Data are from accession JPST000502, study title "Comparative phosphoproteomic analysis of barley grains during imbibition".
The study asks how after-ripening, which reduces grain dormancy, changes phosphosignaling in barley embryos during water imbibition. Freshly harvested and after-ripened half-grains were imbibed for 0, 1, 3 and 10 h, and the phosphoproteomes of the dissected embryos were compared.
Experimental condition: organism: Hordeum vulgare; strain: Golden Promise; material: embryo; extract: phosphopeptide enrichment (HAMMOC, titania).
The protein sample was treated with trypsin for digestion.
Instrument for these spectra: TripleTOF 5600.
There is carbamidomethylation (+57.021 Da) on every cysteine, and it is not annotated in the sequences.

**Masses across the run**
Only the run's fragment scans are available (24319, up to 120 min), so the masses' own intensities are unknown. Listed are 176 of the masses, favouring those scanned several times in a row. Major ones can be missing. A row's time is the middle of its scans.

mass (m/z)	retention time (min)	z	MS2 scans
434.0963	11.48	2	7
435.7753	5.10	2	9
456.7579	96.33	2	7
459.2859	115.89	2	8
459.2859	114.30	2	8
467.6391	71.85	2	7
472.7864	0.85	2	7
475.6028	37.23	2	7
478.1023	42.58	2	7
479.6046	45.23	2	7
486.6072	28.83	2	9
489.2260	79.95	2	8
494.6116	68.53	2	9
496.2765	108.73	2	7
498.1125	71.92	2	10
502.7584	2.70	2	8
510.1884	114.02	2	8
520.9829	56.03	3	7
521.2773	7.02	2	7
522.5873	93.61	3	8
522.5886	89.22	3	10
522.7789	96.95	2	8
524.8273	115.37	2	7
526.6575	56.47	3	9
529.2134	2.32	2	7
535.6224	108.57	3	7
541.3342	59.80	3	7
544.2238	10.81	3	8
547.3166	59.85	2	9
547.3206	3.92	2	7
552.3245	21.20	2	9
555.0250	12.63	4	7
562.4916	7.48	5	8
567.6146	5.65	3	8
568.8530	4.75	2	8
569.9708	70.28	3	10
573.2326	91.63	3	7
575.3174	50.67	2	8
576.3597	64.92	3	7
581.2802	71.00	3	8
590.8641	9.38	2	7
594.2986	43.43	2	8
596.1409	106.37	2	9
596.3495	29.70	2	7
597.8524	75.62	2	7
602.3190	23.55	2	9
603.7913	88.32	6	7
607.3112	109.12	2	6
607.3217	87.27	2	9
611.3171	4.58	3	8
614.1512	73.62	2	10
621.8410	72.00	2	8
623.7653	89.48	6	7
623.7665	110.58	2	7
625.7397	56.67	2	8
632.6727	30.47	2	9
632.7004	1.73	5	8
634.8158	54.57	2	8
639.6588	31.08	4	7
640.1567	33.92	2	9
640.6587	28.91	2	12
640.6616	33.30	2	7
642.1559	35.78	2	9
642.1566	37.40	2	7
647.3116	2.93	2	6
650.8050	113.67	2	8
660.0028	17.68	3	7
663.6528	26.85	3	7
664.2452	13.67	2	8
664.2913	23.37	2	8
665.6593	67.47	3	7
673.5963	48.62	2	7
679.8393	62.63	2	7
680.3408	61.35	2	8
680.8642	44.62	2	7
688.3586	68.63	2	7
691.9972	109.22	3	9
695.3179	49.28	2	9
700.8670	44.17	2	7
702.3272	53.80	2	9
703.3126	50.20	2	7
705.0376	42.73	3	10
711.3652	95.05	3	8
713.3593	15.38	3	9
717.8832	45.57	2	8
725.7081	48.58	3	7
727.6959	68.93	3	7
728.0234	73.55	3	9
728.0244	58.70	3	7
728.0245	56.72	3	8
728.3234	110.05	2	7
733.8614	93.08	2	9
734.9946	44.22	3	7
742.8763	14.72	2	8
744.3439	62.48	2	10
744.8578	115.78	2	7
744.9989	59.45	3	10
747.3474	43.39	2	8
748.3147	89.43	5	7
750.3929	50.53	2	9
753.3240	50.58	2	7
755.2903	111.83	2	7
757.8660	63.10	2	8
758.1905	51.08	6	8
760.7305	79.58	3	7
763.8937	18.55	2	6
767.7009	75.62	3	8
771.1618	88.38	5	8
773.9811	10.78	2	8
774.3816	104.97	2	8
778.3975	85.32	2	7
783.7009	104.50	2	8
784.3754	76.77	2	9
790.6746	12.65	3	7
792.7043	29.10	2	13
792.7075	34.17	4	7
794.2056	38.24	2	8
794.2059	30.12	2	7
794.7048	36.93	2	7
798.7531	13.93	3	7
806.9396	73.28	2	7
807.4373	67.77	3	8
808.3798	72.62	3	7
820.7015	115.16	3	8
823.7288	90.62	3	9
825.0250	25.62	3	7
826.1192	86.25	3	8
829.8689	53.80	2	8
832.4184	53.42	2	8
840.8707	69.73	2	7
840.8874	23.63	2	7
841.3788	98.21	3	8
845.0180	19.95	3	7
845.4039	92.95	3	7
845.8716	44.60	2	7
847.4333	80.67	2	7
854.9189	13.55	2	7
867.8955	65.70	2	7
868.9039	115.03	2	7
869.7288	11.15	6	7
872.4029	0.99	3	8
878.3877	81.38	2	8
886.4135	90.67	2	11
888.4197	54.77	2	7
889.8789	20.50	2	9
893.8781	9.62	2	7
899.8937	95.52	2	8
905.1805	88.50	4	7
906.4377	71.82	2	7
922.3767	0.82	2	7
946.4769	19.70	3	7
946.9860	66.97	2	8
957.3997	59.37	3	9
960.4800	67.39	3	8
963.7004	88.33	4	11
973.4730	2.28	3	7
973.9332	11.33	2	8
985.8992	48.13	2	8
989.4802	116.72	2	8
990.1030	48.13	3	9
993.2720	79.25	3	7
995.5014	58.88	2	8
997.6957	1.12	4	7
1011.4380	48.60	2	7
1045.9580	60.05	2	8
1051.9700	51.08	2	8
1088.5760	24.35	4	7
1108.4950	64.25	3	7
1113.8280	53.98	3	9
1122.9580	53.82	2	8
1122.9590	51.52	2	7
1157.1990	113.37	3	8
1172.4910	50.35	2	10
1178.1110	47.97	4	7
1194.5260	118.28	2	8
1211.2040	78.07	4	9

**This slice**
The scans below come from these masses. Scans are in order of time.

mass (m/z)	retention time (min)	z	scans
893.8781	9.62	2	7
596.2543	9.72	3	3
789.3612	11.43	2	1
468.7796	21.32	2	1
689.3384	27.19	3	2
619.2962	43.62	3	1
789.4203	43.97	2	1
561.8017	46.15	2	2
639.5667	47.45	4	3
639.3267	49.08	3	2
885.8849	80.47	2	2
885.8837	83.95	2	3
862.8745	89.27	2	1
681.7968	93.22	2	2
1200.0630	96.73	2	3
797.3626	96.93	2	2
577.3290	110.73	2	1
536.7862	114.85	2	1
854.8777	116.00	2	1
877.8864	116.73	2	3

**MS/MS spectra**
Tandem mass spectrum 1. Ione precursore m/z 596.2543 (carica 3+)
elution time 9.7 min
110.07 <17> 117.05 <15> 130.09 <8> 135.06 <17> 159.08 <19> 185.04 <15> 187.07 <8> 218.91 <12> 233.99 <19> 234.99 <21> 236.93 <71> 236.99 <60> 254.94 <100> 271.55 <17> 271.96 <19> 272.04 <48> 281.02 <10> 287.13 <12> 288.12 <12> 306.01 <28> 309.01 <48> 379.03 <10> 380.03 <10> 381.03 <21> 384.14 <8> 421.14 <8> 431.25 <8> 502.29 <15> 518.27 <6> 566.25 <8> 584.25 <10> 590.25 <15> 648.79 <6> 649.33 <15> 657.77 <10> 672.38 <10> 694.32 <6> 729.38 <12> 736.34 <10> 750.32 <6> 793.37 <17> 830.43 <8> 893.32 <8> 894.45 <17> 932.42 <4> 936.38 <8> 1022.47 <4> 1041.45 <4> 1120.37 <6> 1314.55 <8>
Putative IDs:
1. DATGQTGDM[Oxidation]TGSM[Oxidation]AGQVK (prob. 90%)
Annotation:
| m/z | ion |
|---|---|
| 130.09 | y1-NH3 |
| 159.08 | a2 |
| 187.07 | b2 |
| 288.12 | b3 |
| 431.25 | y4 |
| 502.29 | y5 |
| 590.25 | prec-H2O+++ |
| 649.33 | y6 |
| 657.77 | y13++ |
| 729.38 | y8-CH4SO |
| 750.32 | y15++ |
| 793.37 | y8 |
| 893.32 | b9 |
| 1314.55 | y13 |

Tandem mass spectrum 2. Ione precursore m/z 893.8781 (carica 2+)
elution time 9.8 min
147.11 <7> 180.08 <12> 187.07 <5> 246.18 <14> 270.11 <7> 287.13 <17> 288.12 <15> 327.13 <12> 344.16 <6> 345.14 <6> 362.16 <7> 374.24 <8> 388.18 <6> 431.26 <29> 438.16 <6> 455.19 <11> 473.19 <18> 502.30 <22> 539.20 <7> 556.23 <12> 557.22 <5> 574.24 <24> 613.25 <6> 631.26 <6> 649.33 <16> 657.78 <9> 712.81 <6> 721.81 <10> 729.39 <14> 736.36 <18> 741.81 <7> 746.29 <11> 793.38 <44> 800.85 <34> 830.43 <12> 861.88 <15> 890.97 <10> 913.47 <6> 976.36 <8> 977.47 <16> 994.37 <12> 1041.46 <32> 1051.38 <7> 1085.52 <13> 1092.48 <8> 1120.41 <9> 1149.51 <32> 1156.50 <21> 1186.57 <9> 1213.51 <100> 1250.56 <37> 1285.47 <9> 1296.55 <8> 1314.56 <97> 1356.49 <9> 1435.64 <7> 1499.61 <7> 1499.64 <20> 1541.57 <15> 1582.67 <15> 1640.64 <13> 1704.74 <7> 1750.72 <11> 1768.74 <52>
The same neutral mass as scan 1, at another charge and at about the same time. Recurring here: scan 1's b2, b3, y4, y5, y6, y8, y13 and y13++.
Putative IDs:
1. DATGQTGDM[Oxidation]TGSM[Oxidation]AGQVK (prob. 90%)
Annotation:
| m/z | ion |
|---|---|
| 147.11 | y1 |
| 187.07 | b2 |
| 246.18 | y2 |
| 270.11 | b3-H2O |
| 287.13 | internal TGQ |
| 288.12 | b3 |
| 327.13 | b4-H2O |
| 344.16 | internal GQTG |
| 345.14 | b4 |
| 374.24 | y3 |
| 388.18 | internal TGQT |
| 431.26 | y4 |
| 455.19 | b5-H2O |
| 473.19 | b5 |
| 502.30 | y5 |
| 556.23 | b6-H2O |
| 557.22 | b6-NH3 |
| 574.24 | b6 |
| 613.25 | b7-H2O |
| 631.26 | b7 |
| 649.33 | y6 |
| 657.78 | y13++ |
| 712.81 | y14-H2O++ |
| 721.81 | y14++ |
| 729.39 | y8-CH4SO |
| 736.36 | y7 |
| 741.81 | y15-NH3++ |
| 746.29 | b8 |
| 793.38 | y8 |
| 800.85 | y16++ |
| 830.43 | y9-CH4SO |
| 861.88 | prec-CH4SO++ |
| 976.36 | b10-H2O |
| 977.47 | y10-CH4SO |
| 994.37 | b10 |
| 1041.46 | y10 |
| 1051.38 | b11 |
| 1120.41 | b12-H2O |
| 1149.51 | y12-CH4SO |
| 1156.50 | y11 |
| 1213.51 | y12 |
| 1250.56 | y13-CH4SO |
| 1285.47 | b13 |
| 1296.55 | y13-H2O |
| 1314.56 | y13 |
| 1356.49 | b14 |
| 1435.64 | y15-CH4SO |
| 1499.64 | y15 |
| 1541.57 | b16 |
| 1582.67 | y16-H2O |
| 1640.64 | b17 |

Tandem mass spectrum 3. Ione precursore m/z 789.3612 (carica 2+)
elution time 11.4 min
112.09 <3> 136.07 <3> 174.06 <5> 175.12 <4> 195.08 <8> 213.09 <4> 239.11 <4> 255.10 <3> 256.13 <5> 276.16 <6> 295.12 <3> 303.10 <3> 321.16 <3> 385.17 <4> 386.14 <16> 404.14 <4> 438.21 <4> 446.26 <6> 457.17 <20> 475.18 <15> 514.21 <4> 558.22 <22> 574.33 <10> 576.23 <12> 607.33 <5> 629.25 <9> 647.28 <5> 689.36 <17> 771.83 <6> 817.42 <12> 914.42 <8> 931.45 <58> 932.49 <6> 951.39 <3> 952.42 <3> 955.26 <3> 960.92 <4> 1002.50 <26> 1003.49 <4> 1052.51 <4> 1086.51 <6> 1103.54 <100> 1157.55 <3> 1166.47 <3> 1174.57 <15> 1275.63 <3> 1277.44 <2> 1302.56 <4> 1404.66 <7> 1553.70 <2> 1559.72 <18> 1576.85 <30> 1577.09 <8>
Putative IDs:
1. [Acetyl]-METATANQDQGLTR (prob. 99%)
Annotation:
| m/z | ion |
|---|---|
| 112.09 | imm(R-NH3) |
| 174.06 | b1 |
| 175.12 | y1 |
| 276.16 | y2 |
| 303.10 | b2 |
| 386.14 | b3-H2O |
| 404.14 | b3 |
| 457.17 | b4-H2O |
| 475.18 | b4 |
| 558.22 | b5-H2O |
| 574.33 | y5 |
| 576.23 | b5 |
| 629.25 | b6-H2O |
| 689.36 | y6 |
| 817.42 | y7 |
| 914.42 | y8-NH3 |
| 931.45 | y8 |
| 1002.50 | y9 |
| 1086.51 | y10-NH3 |
| 1103.54 | y10 |
| 1157.55 | y11-NH3 |
| 1174.57 | y11 |
| 1275.63 | y12 |
| 1302.56 | b12 |
| 1404.66 | y13 |

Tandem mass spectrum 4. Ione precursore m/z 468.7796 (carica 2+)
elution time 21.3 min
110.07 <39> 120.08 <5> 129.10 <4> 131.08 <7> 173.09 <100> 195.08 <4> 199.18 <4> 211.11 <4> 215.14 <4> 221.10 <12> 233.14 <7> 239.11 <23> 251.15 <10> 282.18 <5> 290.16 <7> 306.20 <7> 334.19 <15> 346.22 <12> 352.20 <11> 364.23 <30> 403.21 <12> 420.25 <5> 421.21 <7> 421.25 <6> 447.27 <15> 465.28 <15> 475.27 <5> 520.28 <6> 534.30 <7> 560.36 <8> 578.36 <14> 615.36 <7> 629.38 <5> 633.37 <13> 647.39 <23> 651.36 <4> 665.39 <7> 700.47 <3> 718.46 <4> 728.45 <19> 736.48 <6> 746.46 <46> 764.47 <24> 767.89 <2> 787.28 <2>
Putative IDs:
1. ILHTISVPG (prob. 98%)
Annotation:
| m/z | ion |
|---|---|
| 110.07 | imm(H) |
| 173.09 | y2 |
| 199.18 | a2 |
| 215.14 | internal TI |
| 221.10 | internal HT-H2O |
| 239.11 | internal HT |
| 251.15 | internal LH |
| 334.19 | internal LHT-H2O |
| 346.22 | b3-H2O |
| 352.20 | internal LHT |
| 364.23 | b3 |
| 447.27 | b4-H2O |
| 465.28 | b4 |
| 560.36 | b5-H2O |
| 578.36 | b5 |
| 647.39 | b6-H2O |
| 665.39 | b6 |
| 746.46 | b7-H2O |
| 764.47 | b7 |

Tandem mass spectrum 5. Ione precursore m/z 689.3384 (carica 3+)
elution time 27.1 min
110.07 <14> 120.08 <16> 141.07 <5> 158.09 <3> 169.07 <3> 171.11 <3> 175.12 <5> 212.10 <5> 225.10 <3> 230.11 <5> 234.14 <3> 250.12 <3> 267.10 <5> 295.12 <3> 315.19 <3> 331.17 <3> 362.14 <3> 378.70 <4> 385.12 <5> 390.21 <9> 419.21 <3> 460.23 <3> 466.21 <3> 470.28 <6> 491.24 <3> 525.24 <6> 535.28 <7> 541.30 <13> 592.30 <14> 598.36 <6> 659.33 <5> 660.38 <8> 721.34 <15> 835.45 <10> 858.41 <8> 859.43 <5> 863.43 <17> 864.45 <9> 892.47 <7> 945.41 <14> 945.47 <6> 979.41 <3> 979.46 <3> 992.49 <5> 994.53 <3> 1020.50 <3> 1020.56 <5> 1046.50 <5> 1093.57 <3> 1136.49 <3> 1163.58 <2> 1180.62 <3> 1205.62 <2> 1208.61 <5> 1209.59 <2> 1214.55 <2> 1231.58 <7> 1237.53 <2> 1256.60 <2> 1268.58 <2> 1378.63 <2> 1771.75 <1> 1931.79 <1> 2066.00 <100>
Putative IDs:
1. RELAAFFGQTSHETTGGTR (prob. 99%)
Annotation:
| m/z | ion |
|---|---|
| 110.07 | imm(H) |
| 120.08 | imm(F) |
| 158.09 | y1-NH3 |
| 175.12 | y1 |
| 390.21 | y4 |
| 470.28 | b4 |
| 541.30 | b5 |
| 592.30 | y6 |
| 721.34 | y7 |
| 835.45 | b7 |
| 858.41 | y8 |
| 892.47 | b8 |
| 1046.50 | y10 |
| 1208.61 | b11 |
| 1214.55 | y12-NH3 |
| 1231.58 | y12 |
| 1378.63 | y13 |
| 2066.00 | prec |

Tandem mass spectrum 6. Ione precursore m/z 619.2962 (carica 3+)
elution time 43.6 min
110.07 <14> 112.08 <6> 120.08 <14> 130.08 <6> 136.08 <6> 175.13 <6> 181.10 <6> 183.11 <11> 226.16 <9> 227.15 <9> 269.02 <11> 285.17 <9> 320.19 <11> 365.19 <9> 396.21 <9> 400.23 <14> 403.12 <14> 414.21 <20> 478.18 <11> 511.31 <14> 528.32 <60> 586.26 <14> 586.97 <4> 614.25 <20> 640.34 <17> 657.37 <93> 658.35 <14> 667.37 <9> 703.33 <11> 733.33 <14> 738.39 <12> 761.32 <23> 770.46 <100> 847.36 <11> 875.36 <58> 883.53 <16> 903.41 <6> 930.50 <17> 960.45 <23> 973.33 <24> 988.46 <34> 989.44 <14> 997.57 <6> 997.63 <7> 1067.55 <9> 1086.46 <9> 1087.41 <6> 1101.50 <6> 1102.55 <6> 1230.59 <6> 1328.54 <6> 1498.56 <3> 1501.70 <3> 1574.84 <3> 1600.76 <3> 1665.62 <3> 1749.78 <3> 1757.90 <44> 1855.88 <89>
Putative IDs:
1. GDSRDT[Phospho]FNLLEQRPK (prob. 50%)
2. GDS[Phospho]RDTFNLLEQRPK (prob. 40%)
Annotation (top candidate):
| m/z | ion |
|---|---|
| 120.08 | imm(F) |
| 528.32 | y4 |
| 614.25 | b6-H3PO4 |
| 640.34 | y5-NH3 |
| 657.37 | y5 |
| 761.32 | b7-H3PO4 |
| 875.36 | b8-H3PO4 |
| 883.53 | y7 |
| 973.33 | b8 |
| 997.57 | y8 |
| 1328.54 | b11 |

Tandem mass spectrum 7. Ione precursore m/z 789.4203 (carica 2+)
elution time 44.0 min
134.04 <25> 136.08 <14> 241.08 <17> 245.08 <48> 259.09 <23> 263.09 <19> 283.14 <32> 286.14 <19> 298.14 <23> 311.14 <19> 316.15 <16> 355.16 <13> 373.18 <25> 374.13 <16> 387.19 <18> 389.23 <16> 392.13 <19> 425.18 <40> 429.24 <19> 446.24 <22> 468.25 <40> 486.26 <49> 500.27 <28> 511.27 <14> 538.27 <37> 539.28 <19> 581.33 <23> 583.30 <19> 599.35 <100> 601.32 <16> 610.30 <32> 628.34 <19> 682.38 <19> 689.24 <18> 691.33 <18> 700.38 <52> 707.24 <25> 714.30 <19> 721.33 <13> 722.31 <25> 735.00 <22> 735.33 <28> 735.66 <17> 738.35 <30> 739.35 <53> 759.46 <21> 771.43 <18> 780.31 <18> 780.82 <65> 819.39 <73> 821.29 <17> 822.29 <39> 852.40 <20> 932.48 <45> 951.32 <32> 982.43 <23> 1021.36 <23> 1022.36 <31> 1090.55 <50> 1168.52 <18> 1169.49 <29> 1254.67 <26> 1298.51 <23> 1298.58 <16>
Putative IDs:
1. FIQVSALGASASSPSR (prob. 90%)
Annotation:
| m/z | ion |
|---|---|
| 373.18 | y8-NH3++ |
| 389.23 | b3 |
| 446.24 | y4 |
| 628.34 | b6-H2O |
| 691.33 | y7 |
| 819.39 | y9 |
| 932.48 | y10 |
| 1090.55 | y12 |

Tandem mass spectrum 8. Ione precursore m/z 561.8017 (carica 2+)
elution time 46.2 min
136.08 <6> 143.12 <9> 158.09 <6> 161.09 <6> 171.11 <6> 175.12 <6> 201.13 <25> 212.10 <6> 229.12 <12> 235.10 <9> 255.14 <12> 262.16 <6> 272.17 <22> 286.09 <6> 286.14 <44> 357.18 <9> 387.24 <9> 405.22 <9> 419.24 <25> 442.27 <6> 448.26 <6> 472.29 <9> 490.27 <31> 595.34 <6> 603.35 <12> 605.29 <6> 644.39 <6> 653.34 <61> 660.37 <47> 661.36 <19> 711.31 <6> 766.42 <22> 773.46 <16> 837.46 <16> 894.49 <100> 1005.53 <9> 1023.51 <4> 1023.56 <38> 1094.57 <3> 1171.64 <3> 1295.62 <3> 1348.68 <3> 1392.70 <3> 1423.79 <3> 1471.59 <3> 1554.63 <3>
Putative IDs:
1. VEGAIYAFPR (prob. 99%)
Annotation:
| m/z | ion |
|---|---|
| 136.08 | imm(Y) |
| 158.09 | y1-NH3 |
| 175.12 | y1 |
| 229.12 | b2 |
| 255.14 | y2-NH3 |
| 286.14 | b3 |
| 357.18 | b4 |
| 419.24 | y3 |
| 490.27 | y4 |
| 653.34 | y5 |
| 766.42 | y6 |
| 837.46 | y7 |
| 894.49 | y8 |
| 1005.53 | y9-H2O |
| 1023.51 | y9 |

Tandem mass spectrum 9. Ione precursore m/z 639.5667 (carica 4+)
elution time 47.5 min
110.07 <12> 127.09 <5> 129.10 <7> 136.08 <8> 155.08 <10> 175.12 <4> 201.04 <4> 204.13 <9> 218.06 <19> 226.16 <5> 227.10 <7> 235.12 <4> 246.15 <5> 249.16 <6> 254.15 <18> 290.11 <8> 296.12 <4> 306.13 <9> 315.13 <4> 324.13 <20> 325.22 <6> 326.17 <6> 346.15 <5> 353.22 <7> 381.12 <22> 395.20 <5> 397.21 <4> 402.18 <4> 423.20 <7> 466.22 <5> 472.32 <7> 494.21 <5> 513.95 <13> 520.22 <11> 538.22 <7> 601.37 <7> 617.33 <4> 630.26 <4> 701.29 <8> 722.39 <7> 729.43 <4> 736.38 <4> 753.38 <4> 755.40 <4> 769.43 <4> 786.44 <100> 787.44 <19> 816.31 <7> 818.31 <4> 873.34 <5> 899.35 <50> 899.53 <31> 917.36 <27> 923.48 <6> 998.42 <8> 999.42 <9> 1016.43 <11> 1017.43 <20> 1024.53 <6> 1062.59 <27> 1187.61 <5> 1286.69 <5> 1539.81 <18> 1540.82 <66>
Putative IDs:
1. EGHVDYDTVPGVVYTHPEVASVGK (prob. 99%)
Annotation:
| m/z | ion |
|---|---|
| 110.07 | imm(H) |
| 127.09 | internal PG-CO |
| 129.10 | y1-H2O |
| 136.08 | imm(Y) |
| 155.08 | internal PG |
| 204.13 | y2 |
| 227.10 | internal PE |
| 235.12 | internal HP |
| 254.15 | internal VPG |
| 306.13 | b3-H2O |
| 324.13 | b3 |
| 326.17 | internal PEV |
| 353.22 | internal VPGV |
| 395.20 | a4 |
| 402.18 | internal YTH |
| 423.20 | b4 |
| 513.95 | y15+++ |
| 520.22 | b5-H2O |
| 538.22 | b5 |
| 617.33 | internal PGVVYT |
| 701.29 | b6 |
| 786.44 | y8 |
| 787.44 | y8 M+1 |
| 816.31 | b7 |
| 899.35 | b8-H2O |
| 917.36 | b8 |
| 923.48 | y9 |
| 998.42 | b9-H2O |
| 999.42 | b9-H2O M+1 |
| 1016.43 | b9 |
| 1024.53 | y10 |
| 1187.61 | y11 |
| 1286.69 | y12 |
| 1539.81 | y15 |

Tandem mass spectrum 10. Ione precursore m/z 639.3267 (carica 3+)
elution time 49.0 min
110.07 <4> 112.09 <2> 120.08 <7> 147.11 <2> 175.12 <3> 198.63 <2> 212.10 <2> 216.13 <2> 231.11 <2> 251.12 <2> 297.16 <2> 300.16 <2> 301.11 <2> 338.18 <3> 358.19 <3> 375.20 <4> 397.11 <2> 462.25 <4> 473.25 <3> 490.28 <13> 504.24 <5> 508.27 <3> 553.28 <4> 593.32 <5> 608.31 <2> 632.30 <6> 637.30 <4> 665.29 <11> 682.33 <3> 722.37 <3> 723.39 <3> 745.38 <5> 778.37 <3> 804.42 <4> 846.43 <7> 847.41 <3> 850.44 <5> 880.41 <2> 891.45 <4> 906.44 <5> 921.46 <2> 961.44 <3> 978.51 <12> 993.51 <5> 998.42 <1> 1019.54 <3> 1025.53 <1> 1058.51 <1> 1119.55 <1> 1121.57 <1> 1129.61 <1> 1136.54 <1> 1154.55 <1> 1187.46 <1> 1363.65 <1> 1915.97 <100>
Putative IDs:
1. [Gln->pyro-Glu]-QRREELQFTLQEAER (prob. 99%)
Annotation:
| m/z | ion |
|---|---|
| 112.09 | imm(R-NH3) |
| 120.08 | imm(F) |
| 175.12 | y1 |
| 251.12 | b2-NH3 |
| 375.20 | y3 |
| 462.25 | b7++ |
| 504.24 | y4 |
| 553.28 | b4 |
| 632.30 | y5 |
| 665.29 | b5-NH3 |
| 682.33 | b5 |
| 745.38 | y6 |
| 778.37 | b6-NH3 |
| 846.43 | y7 |
| 906.44 | b7-NH3 |
| 993.51 | y8 |
| 1121.57 | y9 |
| 1154.55 | b9-NH3 |
| 1915.97 | prec |

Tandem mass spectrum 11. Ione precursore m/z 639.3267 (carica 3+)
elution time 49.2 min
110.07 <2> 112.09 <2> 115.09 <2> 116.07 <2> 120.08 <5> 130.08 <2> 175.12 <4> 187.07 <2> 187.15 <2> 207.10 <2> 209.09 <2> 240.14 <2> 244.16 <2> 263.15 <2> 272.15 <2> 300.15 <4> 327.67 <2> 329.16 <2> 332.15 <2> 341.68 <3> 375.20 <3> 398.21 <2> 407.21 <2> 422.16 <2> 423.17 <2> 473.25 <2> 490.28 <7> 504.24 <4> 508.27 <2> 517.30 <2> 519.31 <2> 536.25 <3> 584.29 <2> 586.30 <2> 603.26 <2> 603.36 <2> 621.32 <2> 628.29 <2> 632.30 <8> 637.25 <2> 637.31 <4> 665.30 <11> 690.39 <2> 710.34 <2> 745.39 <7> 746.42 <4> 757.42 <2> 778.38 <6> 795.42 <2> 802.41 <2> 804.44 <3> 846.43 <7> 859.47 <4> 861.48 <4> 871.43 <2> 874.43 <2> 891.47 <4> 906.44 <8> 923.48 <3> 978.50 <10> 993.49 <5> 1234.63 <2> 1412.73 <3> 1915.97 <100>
The same precursor as scan 10 and at about the same time. Recurring here: scan 10's y1, y3, y4, y5, y6, y7 and y8.
Putative IDs:
1. [Gln->pyro-Glu]-QRREELQFTLQEAER (prob. 99%)
Annotation:
| m/z | ion |
|---|---|
| 120.08 | imm(F) |
| 175.12 | y1 |
| 240.14 | a2 |
| 375.20 | y3 |
| 398.21 | b6++ |
| 407.21 | b3-NH3 |
| 504.24 | y4 |
| 536.25 | b4-NH3 |
| 586.30 | b9++ |
| 632.30 | y5 |
| 665.30 | b5-NH3 |
| 745.39 | y6 |
| 778.38 | b6-NH3 |
| 795.42 | b6 |
| 846.43 | y7 |
| 871.43 | b14++ |
| 906.44 | b7-NH3 |
| 923.48 | b7 |
| 993.49 | y8 |
| 1234.63 | y10 |
| 1412.73 | b11 |
| 1915.97 | prec |

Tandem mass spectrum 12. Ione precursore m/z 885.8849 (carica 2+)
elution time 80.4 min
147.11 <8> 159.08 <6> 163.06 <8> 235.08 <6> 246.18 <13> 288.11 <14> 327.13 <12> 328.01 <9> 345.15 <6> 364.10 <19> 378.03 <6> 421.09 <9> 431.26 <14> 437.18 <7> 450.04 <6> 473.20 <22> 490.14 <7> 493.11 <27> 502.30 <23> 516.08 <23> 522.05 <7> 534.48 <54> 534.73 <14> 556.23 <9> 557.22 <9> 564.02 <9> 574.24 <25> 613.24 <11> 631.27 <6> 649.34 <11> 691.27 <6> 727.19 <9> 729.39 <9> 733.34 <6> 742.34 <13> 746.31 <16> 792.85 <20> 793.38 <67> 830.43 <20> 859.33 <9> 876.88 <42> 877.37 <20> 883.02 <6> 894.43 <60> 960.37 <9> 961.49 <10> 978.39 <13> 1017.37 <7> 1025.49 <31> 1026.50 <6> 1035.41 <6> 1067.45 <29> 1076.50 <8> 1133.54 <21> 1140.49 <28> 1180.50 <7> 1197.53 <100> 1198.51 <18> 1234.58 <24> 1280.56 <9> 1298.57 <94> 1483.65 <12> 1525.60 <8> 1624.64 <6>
Relative to scan 1, the neutral mass is about 15.99 Da lighter. The peaks in common include scan 1's y4, y5, y6 and y8. Shifted by that mass, divided by the ion's charge: scan 1's y13 to 1298.57, y15++ to 742.34.
Putative IDs:
1. DATGQTGDMTGSM[Oxidation]AGQVK (prob. 99%)
Annotation:
| m/z | ion |
|---|---|
| 147.11 | y1 |
| 159.08 | a2 |
| 246.18 | y2 |
| 327.13 | b4-H2O |
| 345.15 | b4 |
| 431.26 | y4 |
| 473.20 | b5 |
| 502.30 | y5 |
| 556.23 | b6-H2O |
| 557.22 | b6-NH3 |
| 574.24 | b6 |
| 631.27 | b7 |
| 649.34 | y6 |
| 729.39 | y8-CH4SO |
| 742.34 | y15++ |
| 792.85 | y16++ |
| 793.38 | y8 |
| 830.43 | y9-CH4SO |
| 859.33 | b9-H2O |
| 876.88 | prec-H2O++ |
| 877.37 | prec-NH3++ |
| 894.43 | y9 |
| 960.37 | b10-H2O |
| 978.39 | b10 |
| 1025.49 | y10 |
| 1035.41 | b11 |
| 1076.50 | y11-CH4SO |
| 1140.49 | y11 |
| 1180.50 | y12-NH3 |
| 1197.53 | y12 |
| 1234.58 | y13-CH4SO |
| 1280.56 | y13-H2O |
| 1298.57 | y13 |
| 1483.65 | y15 |
| 1525.60 | b16 |
| 1624.64 | b17 |

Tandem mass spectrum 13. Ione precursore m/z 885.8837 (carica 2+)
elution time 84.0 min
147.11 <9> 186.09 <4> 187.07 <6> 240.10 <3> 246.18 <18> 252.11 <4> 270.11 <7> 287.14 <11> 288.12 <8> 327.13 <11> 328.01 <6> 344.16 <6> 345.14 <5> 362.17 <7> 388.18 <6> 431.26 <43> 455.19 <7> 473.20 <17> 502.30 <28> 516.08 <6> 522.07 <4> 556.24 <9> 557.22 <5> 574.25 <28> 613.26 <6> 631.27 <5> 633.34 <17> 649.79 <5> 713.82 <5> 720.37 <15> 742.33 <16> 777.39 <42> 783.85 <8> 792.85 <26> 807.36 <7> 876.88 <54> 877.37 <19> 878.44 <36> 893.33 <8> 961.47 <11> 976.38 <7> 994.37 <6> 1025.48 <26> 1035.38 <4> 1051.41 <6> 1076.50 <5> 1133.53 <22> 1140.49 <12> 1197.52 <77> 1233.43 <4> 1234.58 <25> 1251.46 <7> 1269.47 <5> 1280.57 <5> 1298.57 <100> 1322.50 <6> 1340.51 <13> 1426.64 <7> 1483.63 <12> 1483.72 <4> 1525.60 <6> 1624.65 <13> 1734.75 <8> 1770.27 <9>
Same precursor as scan 12, but 4 min later. A modification may sit on another residue here, which would move the fragments between the two sites. Shared peaks include that scan's y5, y10, y11, y12, y13, y15, y15++ and y16++.
Putative IDs:
1. DATGQTGDM[Oxidation]TGSMAGQVK (prob. 99%)
Annotation:
| m/z | ion |
|---|---|
| 147.11 | y1 |
| 186.09 | internal GQ |
| 187.07 | b2 |
| 246.18 | y2 |
| 270.11 | b3-H2O |
| 287.14 | internal TGQ |
| 288.12 | b3 |
| 327.13 | b4-H2O |
| 344.16 | internal GQTG |
| 345.14 | b4 |
| 431.26 | y4 |
| 455.19 | b5-H2O |
| 473.20 | b5 |
| 502.30 | y5 |
| 556.24 | b6-H2O |
| 557.22 | b6-NH3 |
| 574.25 | b6 |
| 613.26 | b7-H2O |
| 631.27 | b7 |
| 633.34 | y6 |
| 649.79 | y13++ |
| 713.82 | y14++ |
| 720.37 | y7 |
| 742.33 | y15++ |
| 777.39 | y8 |
| 783.85 | y16-H2O++ |
| 792.85 | y16++ |
| 876.88 | prec-H2O++ |
| 877.37 | prec-NH3++ |
| 878.44 | y9 |
| 893.33 | b9 |
| 961.47 | y10-CH4SO |
| 976.38 | b10-H2O |
| 994.37 | b10 |
| 1025.48 | y10 |
| 1051.41 | b11 |
| 1076.50 | y11-CH4SO |
| 1133.53 | y12-CH4SO |
| 1140.49 | y11 |
| 1197.52 | y12 |
| 1234.58 | y13-CH4SO |
| 1251.46 | b13-H2O |
| 1269.47 | b13 |
| 1280.57 | y13-H2O |
| 1298.57 | y13 |
| 1322.50 | b14-H2O |
| 1340.51 | b14 |
| 1426.64 | y14 |
| 1483.63 | y15 |
| 1525.60 | b16 |
| 1624.65 | b17 |

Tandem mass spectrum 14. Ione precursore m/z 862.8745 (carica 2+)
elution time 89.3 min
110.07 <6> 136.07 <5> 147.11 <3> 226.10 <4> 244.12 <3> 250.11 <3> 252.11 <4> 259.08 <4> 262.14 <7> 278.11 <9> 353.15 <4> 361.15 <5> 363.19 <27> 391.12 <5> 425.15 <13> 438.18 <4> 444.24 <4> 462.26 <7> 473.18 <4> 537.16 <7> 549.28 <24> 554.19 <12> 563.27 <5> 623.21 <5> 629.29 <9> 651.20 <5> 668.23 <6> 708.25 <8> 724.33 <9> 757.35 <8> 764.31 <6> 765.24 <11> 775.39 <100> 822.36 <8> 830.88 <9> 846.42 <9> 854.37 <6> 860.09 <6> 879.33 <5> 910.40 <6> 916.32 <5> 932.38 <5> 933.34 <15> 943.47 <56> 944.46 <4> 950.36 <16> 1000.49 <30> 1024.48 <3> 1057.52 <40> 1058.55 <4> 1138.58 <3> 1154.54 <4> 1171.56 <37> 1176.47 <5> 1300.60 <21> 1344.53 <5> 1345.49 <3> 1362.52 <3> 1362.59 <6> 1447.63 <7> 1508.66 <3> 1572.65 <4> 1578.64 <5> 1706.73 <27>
Putative IDs:
1. YNM[Oxidation]ENGGPAPESVTDK (prob. 99%)
Annotation:
| m/z | ion |
|---|---|
| 147.11 | y1 |
| 244.12 | y2-H2O |
| 262.14 | y2 |
| 278.11 | b2 |
| 361.15 | b3-CH4SO |
| 363.19 | y3 |
| 425.15 | b3 |
| 444.24 | y4-H2O |
| 462.26 | y4 |
| 537.16 | b4-NH3 |
| 549.28 | y5 |
| 554.19 | b4 |
| 651.20 | b5-NH3 |
| 668.23 | b5 |
| 724.33 | y14++ |
| 765.24 | b7-NH3 |
| 775.39 | y7 |
| 830.88 | prec-CH4SO++ |
| 846.42 | y8 |
| 854.37 | prec-NH3++ |
| 879.33 | b8 |
| 933.34 | b9-NH3 |
| 943.47 | y9 |
| 950.36 | b9 |
| 1000.49 | y10 |
| 1057.52 | y11 |
| 1154.54 | y12-NH3 |
| 1171.56 | y12 |
| 1176.47 | b11 |
| 1300.60 | y13 |
| 1447.63 | y14 |
| 1578.64 | b15 |

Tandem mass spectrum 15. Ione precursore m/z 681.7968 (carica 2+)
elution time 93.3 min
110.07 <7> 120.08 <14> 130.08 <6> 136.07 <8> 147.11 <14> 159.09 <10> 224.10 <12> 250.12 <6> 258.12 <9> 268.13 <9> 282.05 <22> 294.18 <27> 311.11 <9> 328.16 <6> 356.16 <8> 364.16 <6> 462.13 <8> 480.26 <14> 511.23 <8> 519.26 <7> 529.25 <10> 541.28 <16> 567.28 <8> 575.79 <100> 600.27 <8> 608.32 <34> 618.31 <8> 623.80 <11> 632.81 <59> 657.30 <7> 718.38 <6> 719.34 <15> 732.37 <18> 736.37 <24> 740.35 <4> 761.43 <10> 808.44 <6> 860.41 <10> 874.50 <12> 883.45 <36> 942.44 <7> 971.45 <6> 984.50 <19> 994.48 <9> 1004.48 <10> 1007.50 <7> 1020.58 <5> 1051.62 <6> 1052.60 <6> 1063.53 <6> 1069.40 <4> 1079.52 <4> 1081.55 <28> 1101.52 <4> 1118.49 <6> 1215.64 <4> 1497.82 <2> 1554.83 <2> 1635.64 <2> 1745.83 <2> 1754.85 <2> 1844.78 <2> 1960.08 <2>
Putative IDs:
1. GGS[Phospho]PTFQGAWFK (prob. 99%)
Annotation:
| m/z | ion |
|---|---|
| 120.08 | imm(F) |
| 130.08 | y1-NH3 |
| 147.11 | y1 |
| 159.09 | imm(W) |
| 258.12 | internal AW |
| 282.05 | b3 |
| 294.18 | y2 |
| 462.13 | b5-H2O |
| 480.26 | y3 |
| 529.25 | b6-H3PO4 |
| 541.28 | y9++ |
| 575.79 | y10-H3PO4++ |
| 608.32 | y5 |
| 632.81 | prec-H3PO4++ |
| 657.30 | b7-H3PO4 |
| 719.34 | y6-NH3 |
| 736.37 | y6 |
| 883.45 | y7 |
| 971.45 | b10-H3PO4 |
| 984.50 | y8 |
| 1063.53 | y9-H2O |
| 1069.40 | b10 |
| 1081.55 | y9 |
| 1118.49 | b11-H3PO4 |

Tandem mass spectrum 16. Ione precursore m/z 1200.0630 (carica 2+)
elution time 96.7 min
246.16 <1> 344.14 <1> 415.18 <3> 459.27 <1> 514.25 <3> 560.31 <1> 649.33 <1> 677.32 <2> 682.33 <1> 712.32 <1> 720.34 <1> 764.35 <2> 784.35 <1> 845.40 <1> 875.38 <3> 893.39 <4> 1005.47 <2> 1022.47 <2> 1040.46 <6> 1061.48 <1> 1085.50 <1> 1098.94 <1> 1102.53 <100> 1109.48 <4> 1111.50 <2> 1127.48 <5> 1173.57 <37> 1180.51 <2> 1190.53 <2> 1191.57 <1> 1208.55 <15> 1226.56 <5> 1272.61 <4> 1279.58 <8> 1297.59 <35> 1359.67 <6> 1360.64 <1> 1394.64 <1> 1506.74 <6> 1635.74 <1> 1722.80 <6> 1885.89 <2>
Putative IDs:
1. DDLAVYSEFSVAPPSTCTNVAR (prob. 99%)
Annotation:
| m/z | ion |
|---|---|
| 246.16 | y2 |
| 344.14 | b3 |
| 415.18 | b4 |
| 459.27 | y4 |
| 514.25 | b5 |
| 560.31 | y5 |
| 677.32 | b6 |
| 720.34 | y6 |
| 764.35 | b7 |
| 875.38 | b8-H2O |
| 893.39 | b8 |
| 1005.47 | y9 |
| 1040.46 | b9 |
| 1085.50 | y10-NH3 |
| 1102.53 | y10 |
| 1109.48 | b10-H2O |
| 1127.48 | b10 |
| 1173.57 | y11 |
| 1208.55 | b11-H2O |
| 1226.56 | b11 |
| 1272.61 | y12 |
| 1279.58 | b12-H2O |
| 1297.59 | b12 |
| 1359.67 | y13 |
| 1394.64 | b13 |
| 1506.74 | y14 |
| 1722.80 | y16 |
| 1885.89 | y17 |

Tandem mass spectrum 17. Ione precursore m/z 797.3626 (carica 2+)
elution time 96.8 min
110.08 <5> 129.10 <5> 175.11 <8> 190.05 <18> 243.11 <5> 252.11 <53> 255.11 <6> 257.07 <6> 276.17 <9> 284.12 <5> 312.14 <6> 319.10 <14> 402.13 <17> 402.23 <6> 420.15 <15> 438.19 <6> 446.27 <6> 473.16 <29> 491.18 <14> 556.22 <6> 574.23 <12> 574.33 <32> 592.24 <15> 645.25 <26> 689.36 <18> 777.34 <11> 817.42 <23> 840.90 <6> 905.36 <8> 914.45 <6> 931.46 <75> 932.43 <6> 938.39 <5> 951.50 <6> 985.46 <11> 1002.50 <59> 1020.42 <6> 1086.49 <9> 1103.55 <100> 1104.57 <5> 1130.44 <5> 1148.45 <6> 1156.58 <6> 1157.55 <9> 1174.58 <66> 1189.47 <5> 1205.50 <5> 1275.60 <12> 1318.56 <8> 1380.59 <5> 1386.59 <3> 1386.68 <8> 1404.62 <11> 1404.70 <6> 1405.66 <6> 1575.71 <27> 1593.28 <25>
Against scan 3, this peptide measures about 16.00 Da heavier. Shared peaks include that scan's y2, y5, y6, y7, y8, y9, y10 and y11. Shifted by that mass: scan 3's b3 to 420.15, b4 to 491.18, b5 to 592.24, b12 to 1318.56.
Putative IDs:
1. [Acetyl]-M[Oxidation]ETATANQDQGLTR (prob. 99%)
Annotation:
| m/z | ion |
|---|---|
| 190.05 | b1 |
| 276.17 | y2 |
| 319.10 | b2 |
| 402.13 | b3-H2O |
| 420.15 | b3 |
| 446.27 | y4 |
| 473.16 | b4-H2O |
| 491.18 | b4 |
| 574.23 | b5-H2O |
| 574.33 | y5 |
| 592.24 | b5 |
| 645.25 | b6-H2O |
| 689.36 | y6 |
| 817.42 | y7 |
| 905.36 | b8 |
| 914.45 | y8-NH3 |
| 931.46 | y8 |
| 985.46 | y9-NH3 |
| 1002.50 | y9 |
| 1103.55 | y10 |
| 1130.44 | b10-H2O |
| 1148.45 | b10 |
| 1156.58 | y11-H2O |
| 1157.55 | y11-NH3 |
| 1174.58 | y11 |
| 1318.56 | b12 |
| 1386.68 | y13-H2O |

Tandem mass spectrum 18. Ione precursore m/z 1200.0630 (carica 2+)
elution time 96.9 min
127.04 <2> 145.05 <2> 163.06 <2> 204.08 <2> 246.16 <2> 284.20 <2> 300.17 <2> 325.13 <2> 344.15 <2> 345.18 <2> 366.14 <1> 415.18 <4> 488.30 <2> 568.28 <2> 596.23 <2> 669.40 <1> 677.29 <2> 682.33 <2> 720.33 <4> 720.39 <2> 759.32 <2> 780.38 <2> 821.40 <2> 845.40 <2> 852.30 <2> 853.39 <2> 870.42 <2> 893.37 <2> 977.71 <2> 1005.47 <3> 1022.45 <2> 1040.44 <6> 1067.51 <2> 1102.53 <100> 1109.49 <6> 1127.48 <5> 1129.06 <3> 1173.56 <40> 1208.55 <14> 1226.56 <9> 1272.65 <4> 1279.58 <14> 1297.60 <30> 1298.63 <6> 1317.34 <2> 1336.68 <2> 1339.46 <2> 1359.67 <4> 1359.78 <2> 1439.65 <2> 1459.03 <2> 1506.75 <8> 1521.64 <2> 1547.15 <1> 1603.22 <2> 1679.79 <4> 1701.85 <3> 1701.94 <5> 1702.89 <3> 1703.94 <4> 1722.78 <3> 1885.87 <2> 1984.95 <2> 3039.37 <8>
Same precursor as scan 16 and at about the same time. Shared peaks include scan 16's y6, y9, y10, y11, y13, y14, y16 and y17.
Putative IDs:
1. DDLAVYSEFSVAPPSTCTNVAR (prob. 99%)
Annotation:
| m/z | ion |
|---|---|
| 246.16 | y2 |
| 415.18 | b4 |
| 720.33 | y6 |
| 821.40 | y7 |
| 853.39 | y16-NH3++ |
| 893.37 | b8 |
| 1005.47 | y9 |
| 1022.45 | b9-H2O |
| 1102.53 | y10 |
| 1109.49 | b10-H2O |
| 1127.48 | b10 |
| 1173.56 | y11 |
| 1208.55 | b11-H2O |
| 1226.56 | b11 |
| 1272.65 | y12 |
| 1279.58 | b12-H2O |
| 1297.60 | b12 |
| 1359.67 | y13 |
| 1506.75 | y14 |
| 1679.79 | b16 |
| 1722.78 | y16 |
| 1885.87 | y17 |
| 1984.95 | y18 |

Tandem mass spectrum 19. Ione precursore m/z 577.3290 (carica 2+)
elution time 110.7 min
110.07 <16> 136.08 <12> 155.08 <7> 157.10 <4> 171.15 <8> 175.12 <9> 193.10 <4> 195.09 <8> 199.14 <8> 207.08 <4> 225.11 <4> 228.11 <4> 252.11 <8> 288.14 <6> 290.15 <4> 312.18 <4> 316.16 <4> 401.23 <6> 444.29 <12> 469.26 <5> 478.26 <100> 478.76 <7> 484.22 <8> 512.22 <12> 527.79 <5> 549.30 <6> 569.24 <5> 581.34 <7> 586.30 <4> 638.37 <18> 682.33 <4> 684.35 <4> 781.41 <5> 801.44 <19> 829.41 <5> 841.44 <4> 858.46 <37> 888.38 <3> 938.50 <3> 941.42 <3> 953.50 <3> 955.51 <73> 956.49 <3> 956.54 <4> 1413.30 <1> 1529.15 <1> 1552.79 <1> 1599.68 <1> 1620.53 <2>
Putative IDs:
1. VVPGYGHGVLR (prob. 99%)
Annotation:
| m/z | ion |
|---|---|
| 110.07 | imm(H) |
| 136.08 | imm(Y) |
| 157.10 | internal GV |
| 171.15 | a2 |
| 175.12 | y1 |
| 195.09 | internal GH |
| 199.14 | b2 |
| 401.23 | y7++ |
| 444.29 | y4 |
| 478.26 | y9++ |
| 527.79 | y10++ |
| 569.24 | internal PGYGHG |
| 581.34 | y5 |
| 638.37 | y6 |
| 801.44 | y7 |
| 841.44 | y8-NH3 |
| 858.46 | y8 |
| 938.50 | y9-NH3 |
| 955.51 | y9 |

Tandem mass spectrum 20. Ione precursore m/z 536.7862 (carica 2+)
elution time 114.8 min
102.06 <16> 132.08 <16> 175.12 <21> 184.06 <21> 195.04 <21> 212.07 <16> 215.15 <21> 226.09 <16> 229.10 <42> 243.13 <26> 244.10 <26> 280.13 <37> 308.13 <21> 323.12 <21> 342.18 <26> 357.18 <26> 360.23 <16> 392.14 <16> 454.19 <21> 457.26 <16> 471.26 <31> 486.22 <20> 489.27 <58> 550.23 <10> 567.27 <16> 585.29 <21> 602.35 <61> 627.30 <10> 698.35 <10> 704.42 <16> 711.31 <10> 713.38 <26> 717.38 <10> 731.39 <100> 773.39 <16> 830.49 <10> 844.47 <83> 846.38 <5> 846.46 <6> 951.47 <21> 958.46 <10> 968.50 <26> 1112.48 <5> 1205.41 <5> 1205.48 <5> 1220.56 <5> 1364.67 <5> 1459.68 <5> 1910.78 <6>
Putative IDs:
1. NNLELENVK (prob. 99%)
Annotation:
| m/z | ion |
|---|---|
| 212.07 | b2-NH3 |
| 229.10 | b2 |
| 244.10 | internal EN |
| 342.18 | b3 |
| 357.18 | internal NLE |
| 360.23 | y3 |
| 454.19 | b4-NH3 |
| 471.26 | y4-H2O |
| 486.22 | internal ELEN |
| 489.27 | y4 |
| 567.27 | b5-NH3 |
| 602.35 | y5 |
| 713.38 | y6-H2O |
| 731.39 | y6 |
| 844.47 | y7 |

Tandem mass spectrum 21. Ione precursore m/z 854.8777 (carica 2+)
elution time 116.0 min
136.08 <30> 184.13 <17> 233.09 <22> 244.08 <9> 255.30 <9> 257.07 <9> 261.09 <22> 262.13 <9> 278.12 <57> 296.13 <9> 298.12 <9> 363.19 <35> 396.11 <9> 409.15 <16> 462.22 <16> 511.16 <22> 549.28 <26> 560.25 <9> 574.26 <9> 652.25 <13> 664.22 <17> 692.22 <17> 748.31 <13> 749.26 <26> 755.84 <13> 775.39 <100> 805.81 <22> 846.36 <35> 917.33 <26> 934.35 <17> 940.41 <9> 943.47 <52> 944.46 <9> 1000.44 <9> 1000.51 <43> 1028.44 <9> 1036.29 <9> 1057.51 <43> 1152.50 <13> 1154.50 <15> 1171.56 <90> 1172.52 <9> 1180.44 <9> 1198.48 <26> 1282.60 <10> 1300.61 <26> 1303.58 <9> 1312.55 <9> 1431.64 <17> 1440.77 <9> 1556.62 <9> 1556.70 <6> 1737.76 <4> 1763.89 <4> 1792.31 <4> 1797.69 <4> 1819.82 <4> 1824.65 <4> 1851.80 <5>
Compared with scan 14, this peptide measures about 15.99 Da lighter. Shared peaks include that scan's b2, y3, y5, y7, y9, y11, y12 and y13. Shifted by that mass: that scan's b3 to 409.15, b5 to 652.25, b9 to 934.35, y14 to 1431.64.
Putative IDs:
1. YNMENGGPAPESVTDK (prob. 99%)
Annotation:
| m/z | ion |
|---|---|
| 261.09 | b2-NH3 |
| 278.12 | b2 |
| 363.19 | y3 |
| 409.15 | b3 |
| 549.28 | y5 |
| 652.25 | b5 |
| 749.26 | b7-NH3 |
| 775.39 | y7 |
| 846.36 | prec-NH3++ |
| 917.33 | b9-NH3 |
| 934.35 | b9 |
| 943.47 | y9 |
| 1000.51 | y10 |
| 1057.51 | y11 |
| 1171.56 | y12 |
| 1282.60 | y13-H2O |
| 1300.61 | y13 |
| 1431.64 | y14 |

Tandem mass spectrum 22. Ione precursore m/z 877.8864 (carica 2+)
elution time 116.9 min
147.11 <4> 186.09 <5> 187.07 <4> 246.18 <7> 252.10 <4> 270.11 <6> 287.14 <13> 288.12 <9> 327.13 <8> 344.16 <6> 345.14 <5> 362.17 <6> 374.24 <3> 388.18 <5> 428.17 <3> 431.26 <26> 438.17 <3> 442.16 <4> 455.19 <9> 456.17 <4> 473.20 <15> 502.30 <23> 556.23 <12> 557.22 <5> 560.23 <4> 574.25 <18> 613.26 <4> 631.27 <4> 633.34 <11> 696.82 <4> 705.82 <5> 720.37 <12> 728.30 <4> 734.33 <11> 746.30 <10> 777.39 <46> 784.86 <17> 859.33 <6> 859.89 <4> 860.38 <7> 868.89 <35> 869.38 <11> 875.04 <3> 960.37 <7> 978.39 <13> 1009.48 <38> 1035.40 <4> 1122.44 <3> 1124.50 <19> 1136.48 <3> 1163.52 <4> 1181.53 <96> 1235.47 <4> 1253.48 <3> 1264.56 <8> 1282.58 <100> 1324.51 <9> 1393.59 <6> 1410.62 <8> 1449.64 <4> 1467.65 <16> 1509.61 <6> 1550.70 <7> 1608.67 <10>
Compared with scan 13, this peptide measures about 15.99 Da lighter. The peaks in common include that scan's b7, y1, y2, y4, y5, y6, y7 and y8. Moved by the same mass: that scan's b10 to 978.39, b11 to 1035.40, b13 to 1253.48, b14 to 1324.51, b16 to 1509.61.
Putative IDs:
1. DATGQTGDMTGSMAGQVK (prob. 99%)
Annotation:
| m/z | ion |
|---|---|
| 147.11 | y1 |
| 186.09 | internal GQ |
| 187.07 | b2 |
| 246.18 | y2 |
| 270.11 | b3-H2O |
| 287.14 | internal TGQ |
| 288.12 | b3 |
| 327.13 | b4-H2O |
| 344.16 | internal GQTG |
| 345.14 | b4 |
| 374.24 | y3 |
| 431.26 | y4 |
| 455.19 | b5-H2O |
| 456.17 | b5-NH3 |
| 473.20 | b5 |
| 502.30 | y5 |
| 556.23 | b6-H2O |
| 557.22 | b6-NH3 |
| 574.25 | b6 |
| 613.26 | b7-H2O |
| 631.27 | b7 |
| 633.34 | y6 |
| 696.82 | y14-H2O++ |
| 705.82 | y14++ |
| 720.37 | y7 |
| 728.30 | b8-H2O |
| 734.33 | y15++ |
| 746.30 | b8 |
| 777.39 | y8 |
| 784.86 | y16++ |
| 859.33 | b9-H2O |
| 868.89 | prec-H2O++ |
| 869.38 | prec-NH3++ |
| 960.37 | b10-H2O |
| 978.39 | b10 |
| 1009.48 | y10 |
| 1035.40 | b11 |
| 1122.44 | b12 |
| 1124.50 | y11 |
| 1163.52 | y12-H2O |
| 1181.53 | y12 |
| 1235.47 | b13-H2O |
| 1253.48 | b13 |
| 1264.56 | y13-H2O |
| 1282.58 | y13 |
| 1324.51 | b14 |
| 1393.59 | y14-NH3 |
| 1410.62 | y14 |
| 1449.64 | y15-H2O |
| 1467.65 | y15 |
| 1509.61 | b16 |
| 1550.70 | y16-H2O |
| 1608.67 | b17 |

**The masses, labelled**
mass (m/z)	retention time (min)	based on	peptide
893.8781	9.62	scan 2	DATGQTGDM[Oxidation]TGSM[Oxidation]AGQVK
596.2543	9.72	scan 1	DATGQTGDM[Oxidation]TGSM[Oxidation]AGQVK
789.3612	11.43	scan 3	[Acetyl]-METATANQDQGLTR
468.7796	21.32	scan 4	ILHTISVPG
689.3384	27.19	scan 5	RELAAFFGQTSHETTGGTR
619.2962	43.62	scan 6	GDSRDT[Phospho]FNLLEQRPK (site uncertain)
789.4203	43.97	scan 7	FIQVSALGASASSPSR
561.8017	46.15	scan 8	VEGAIYAFPR
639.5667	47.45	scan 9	EGHVDYDTVPGVVYTHPEVASVGK
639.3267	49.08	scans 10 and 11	[Gln->pyro-Glu]-QRREELQFTLQEAER
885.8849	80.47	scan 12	DATGQTGDMTGSM[Oxidation]AGQVK
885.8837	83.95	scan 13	DATGQTGDM[Oxidation]TGSMAGQVK
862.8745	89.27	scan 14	YNM[Oxidation]ENGGPAPESVTDK
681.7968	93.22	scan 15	GGS[Phospho]PTFQGAWFK
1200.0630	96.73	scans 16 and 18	DDLAVYSEFSVAPPSTCTNVAR
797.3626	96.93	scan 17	[Acetyl]-M[Oxidation]ETATANQDQGLTR
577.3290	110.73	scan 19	VVPGYGHGVLR
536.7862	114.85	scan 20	NNLELENVK
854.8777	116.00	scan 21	YNMENGGPAPESVTDK
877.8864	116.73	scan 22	DATGQTGDMTGSMAGQVK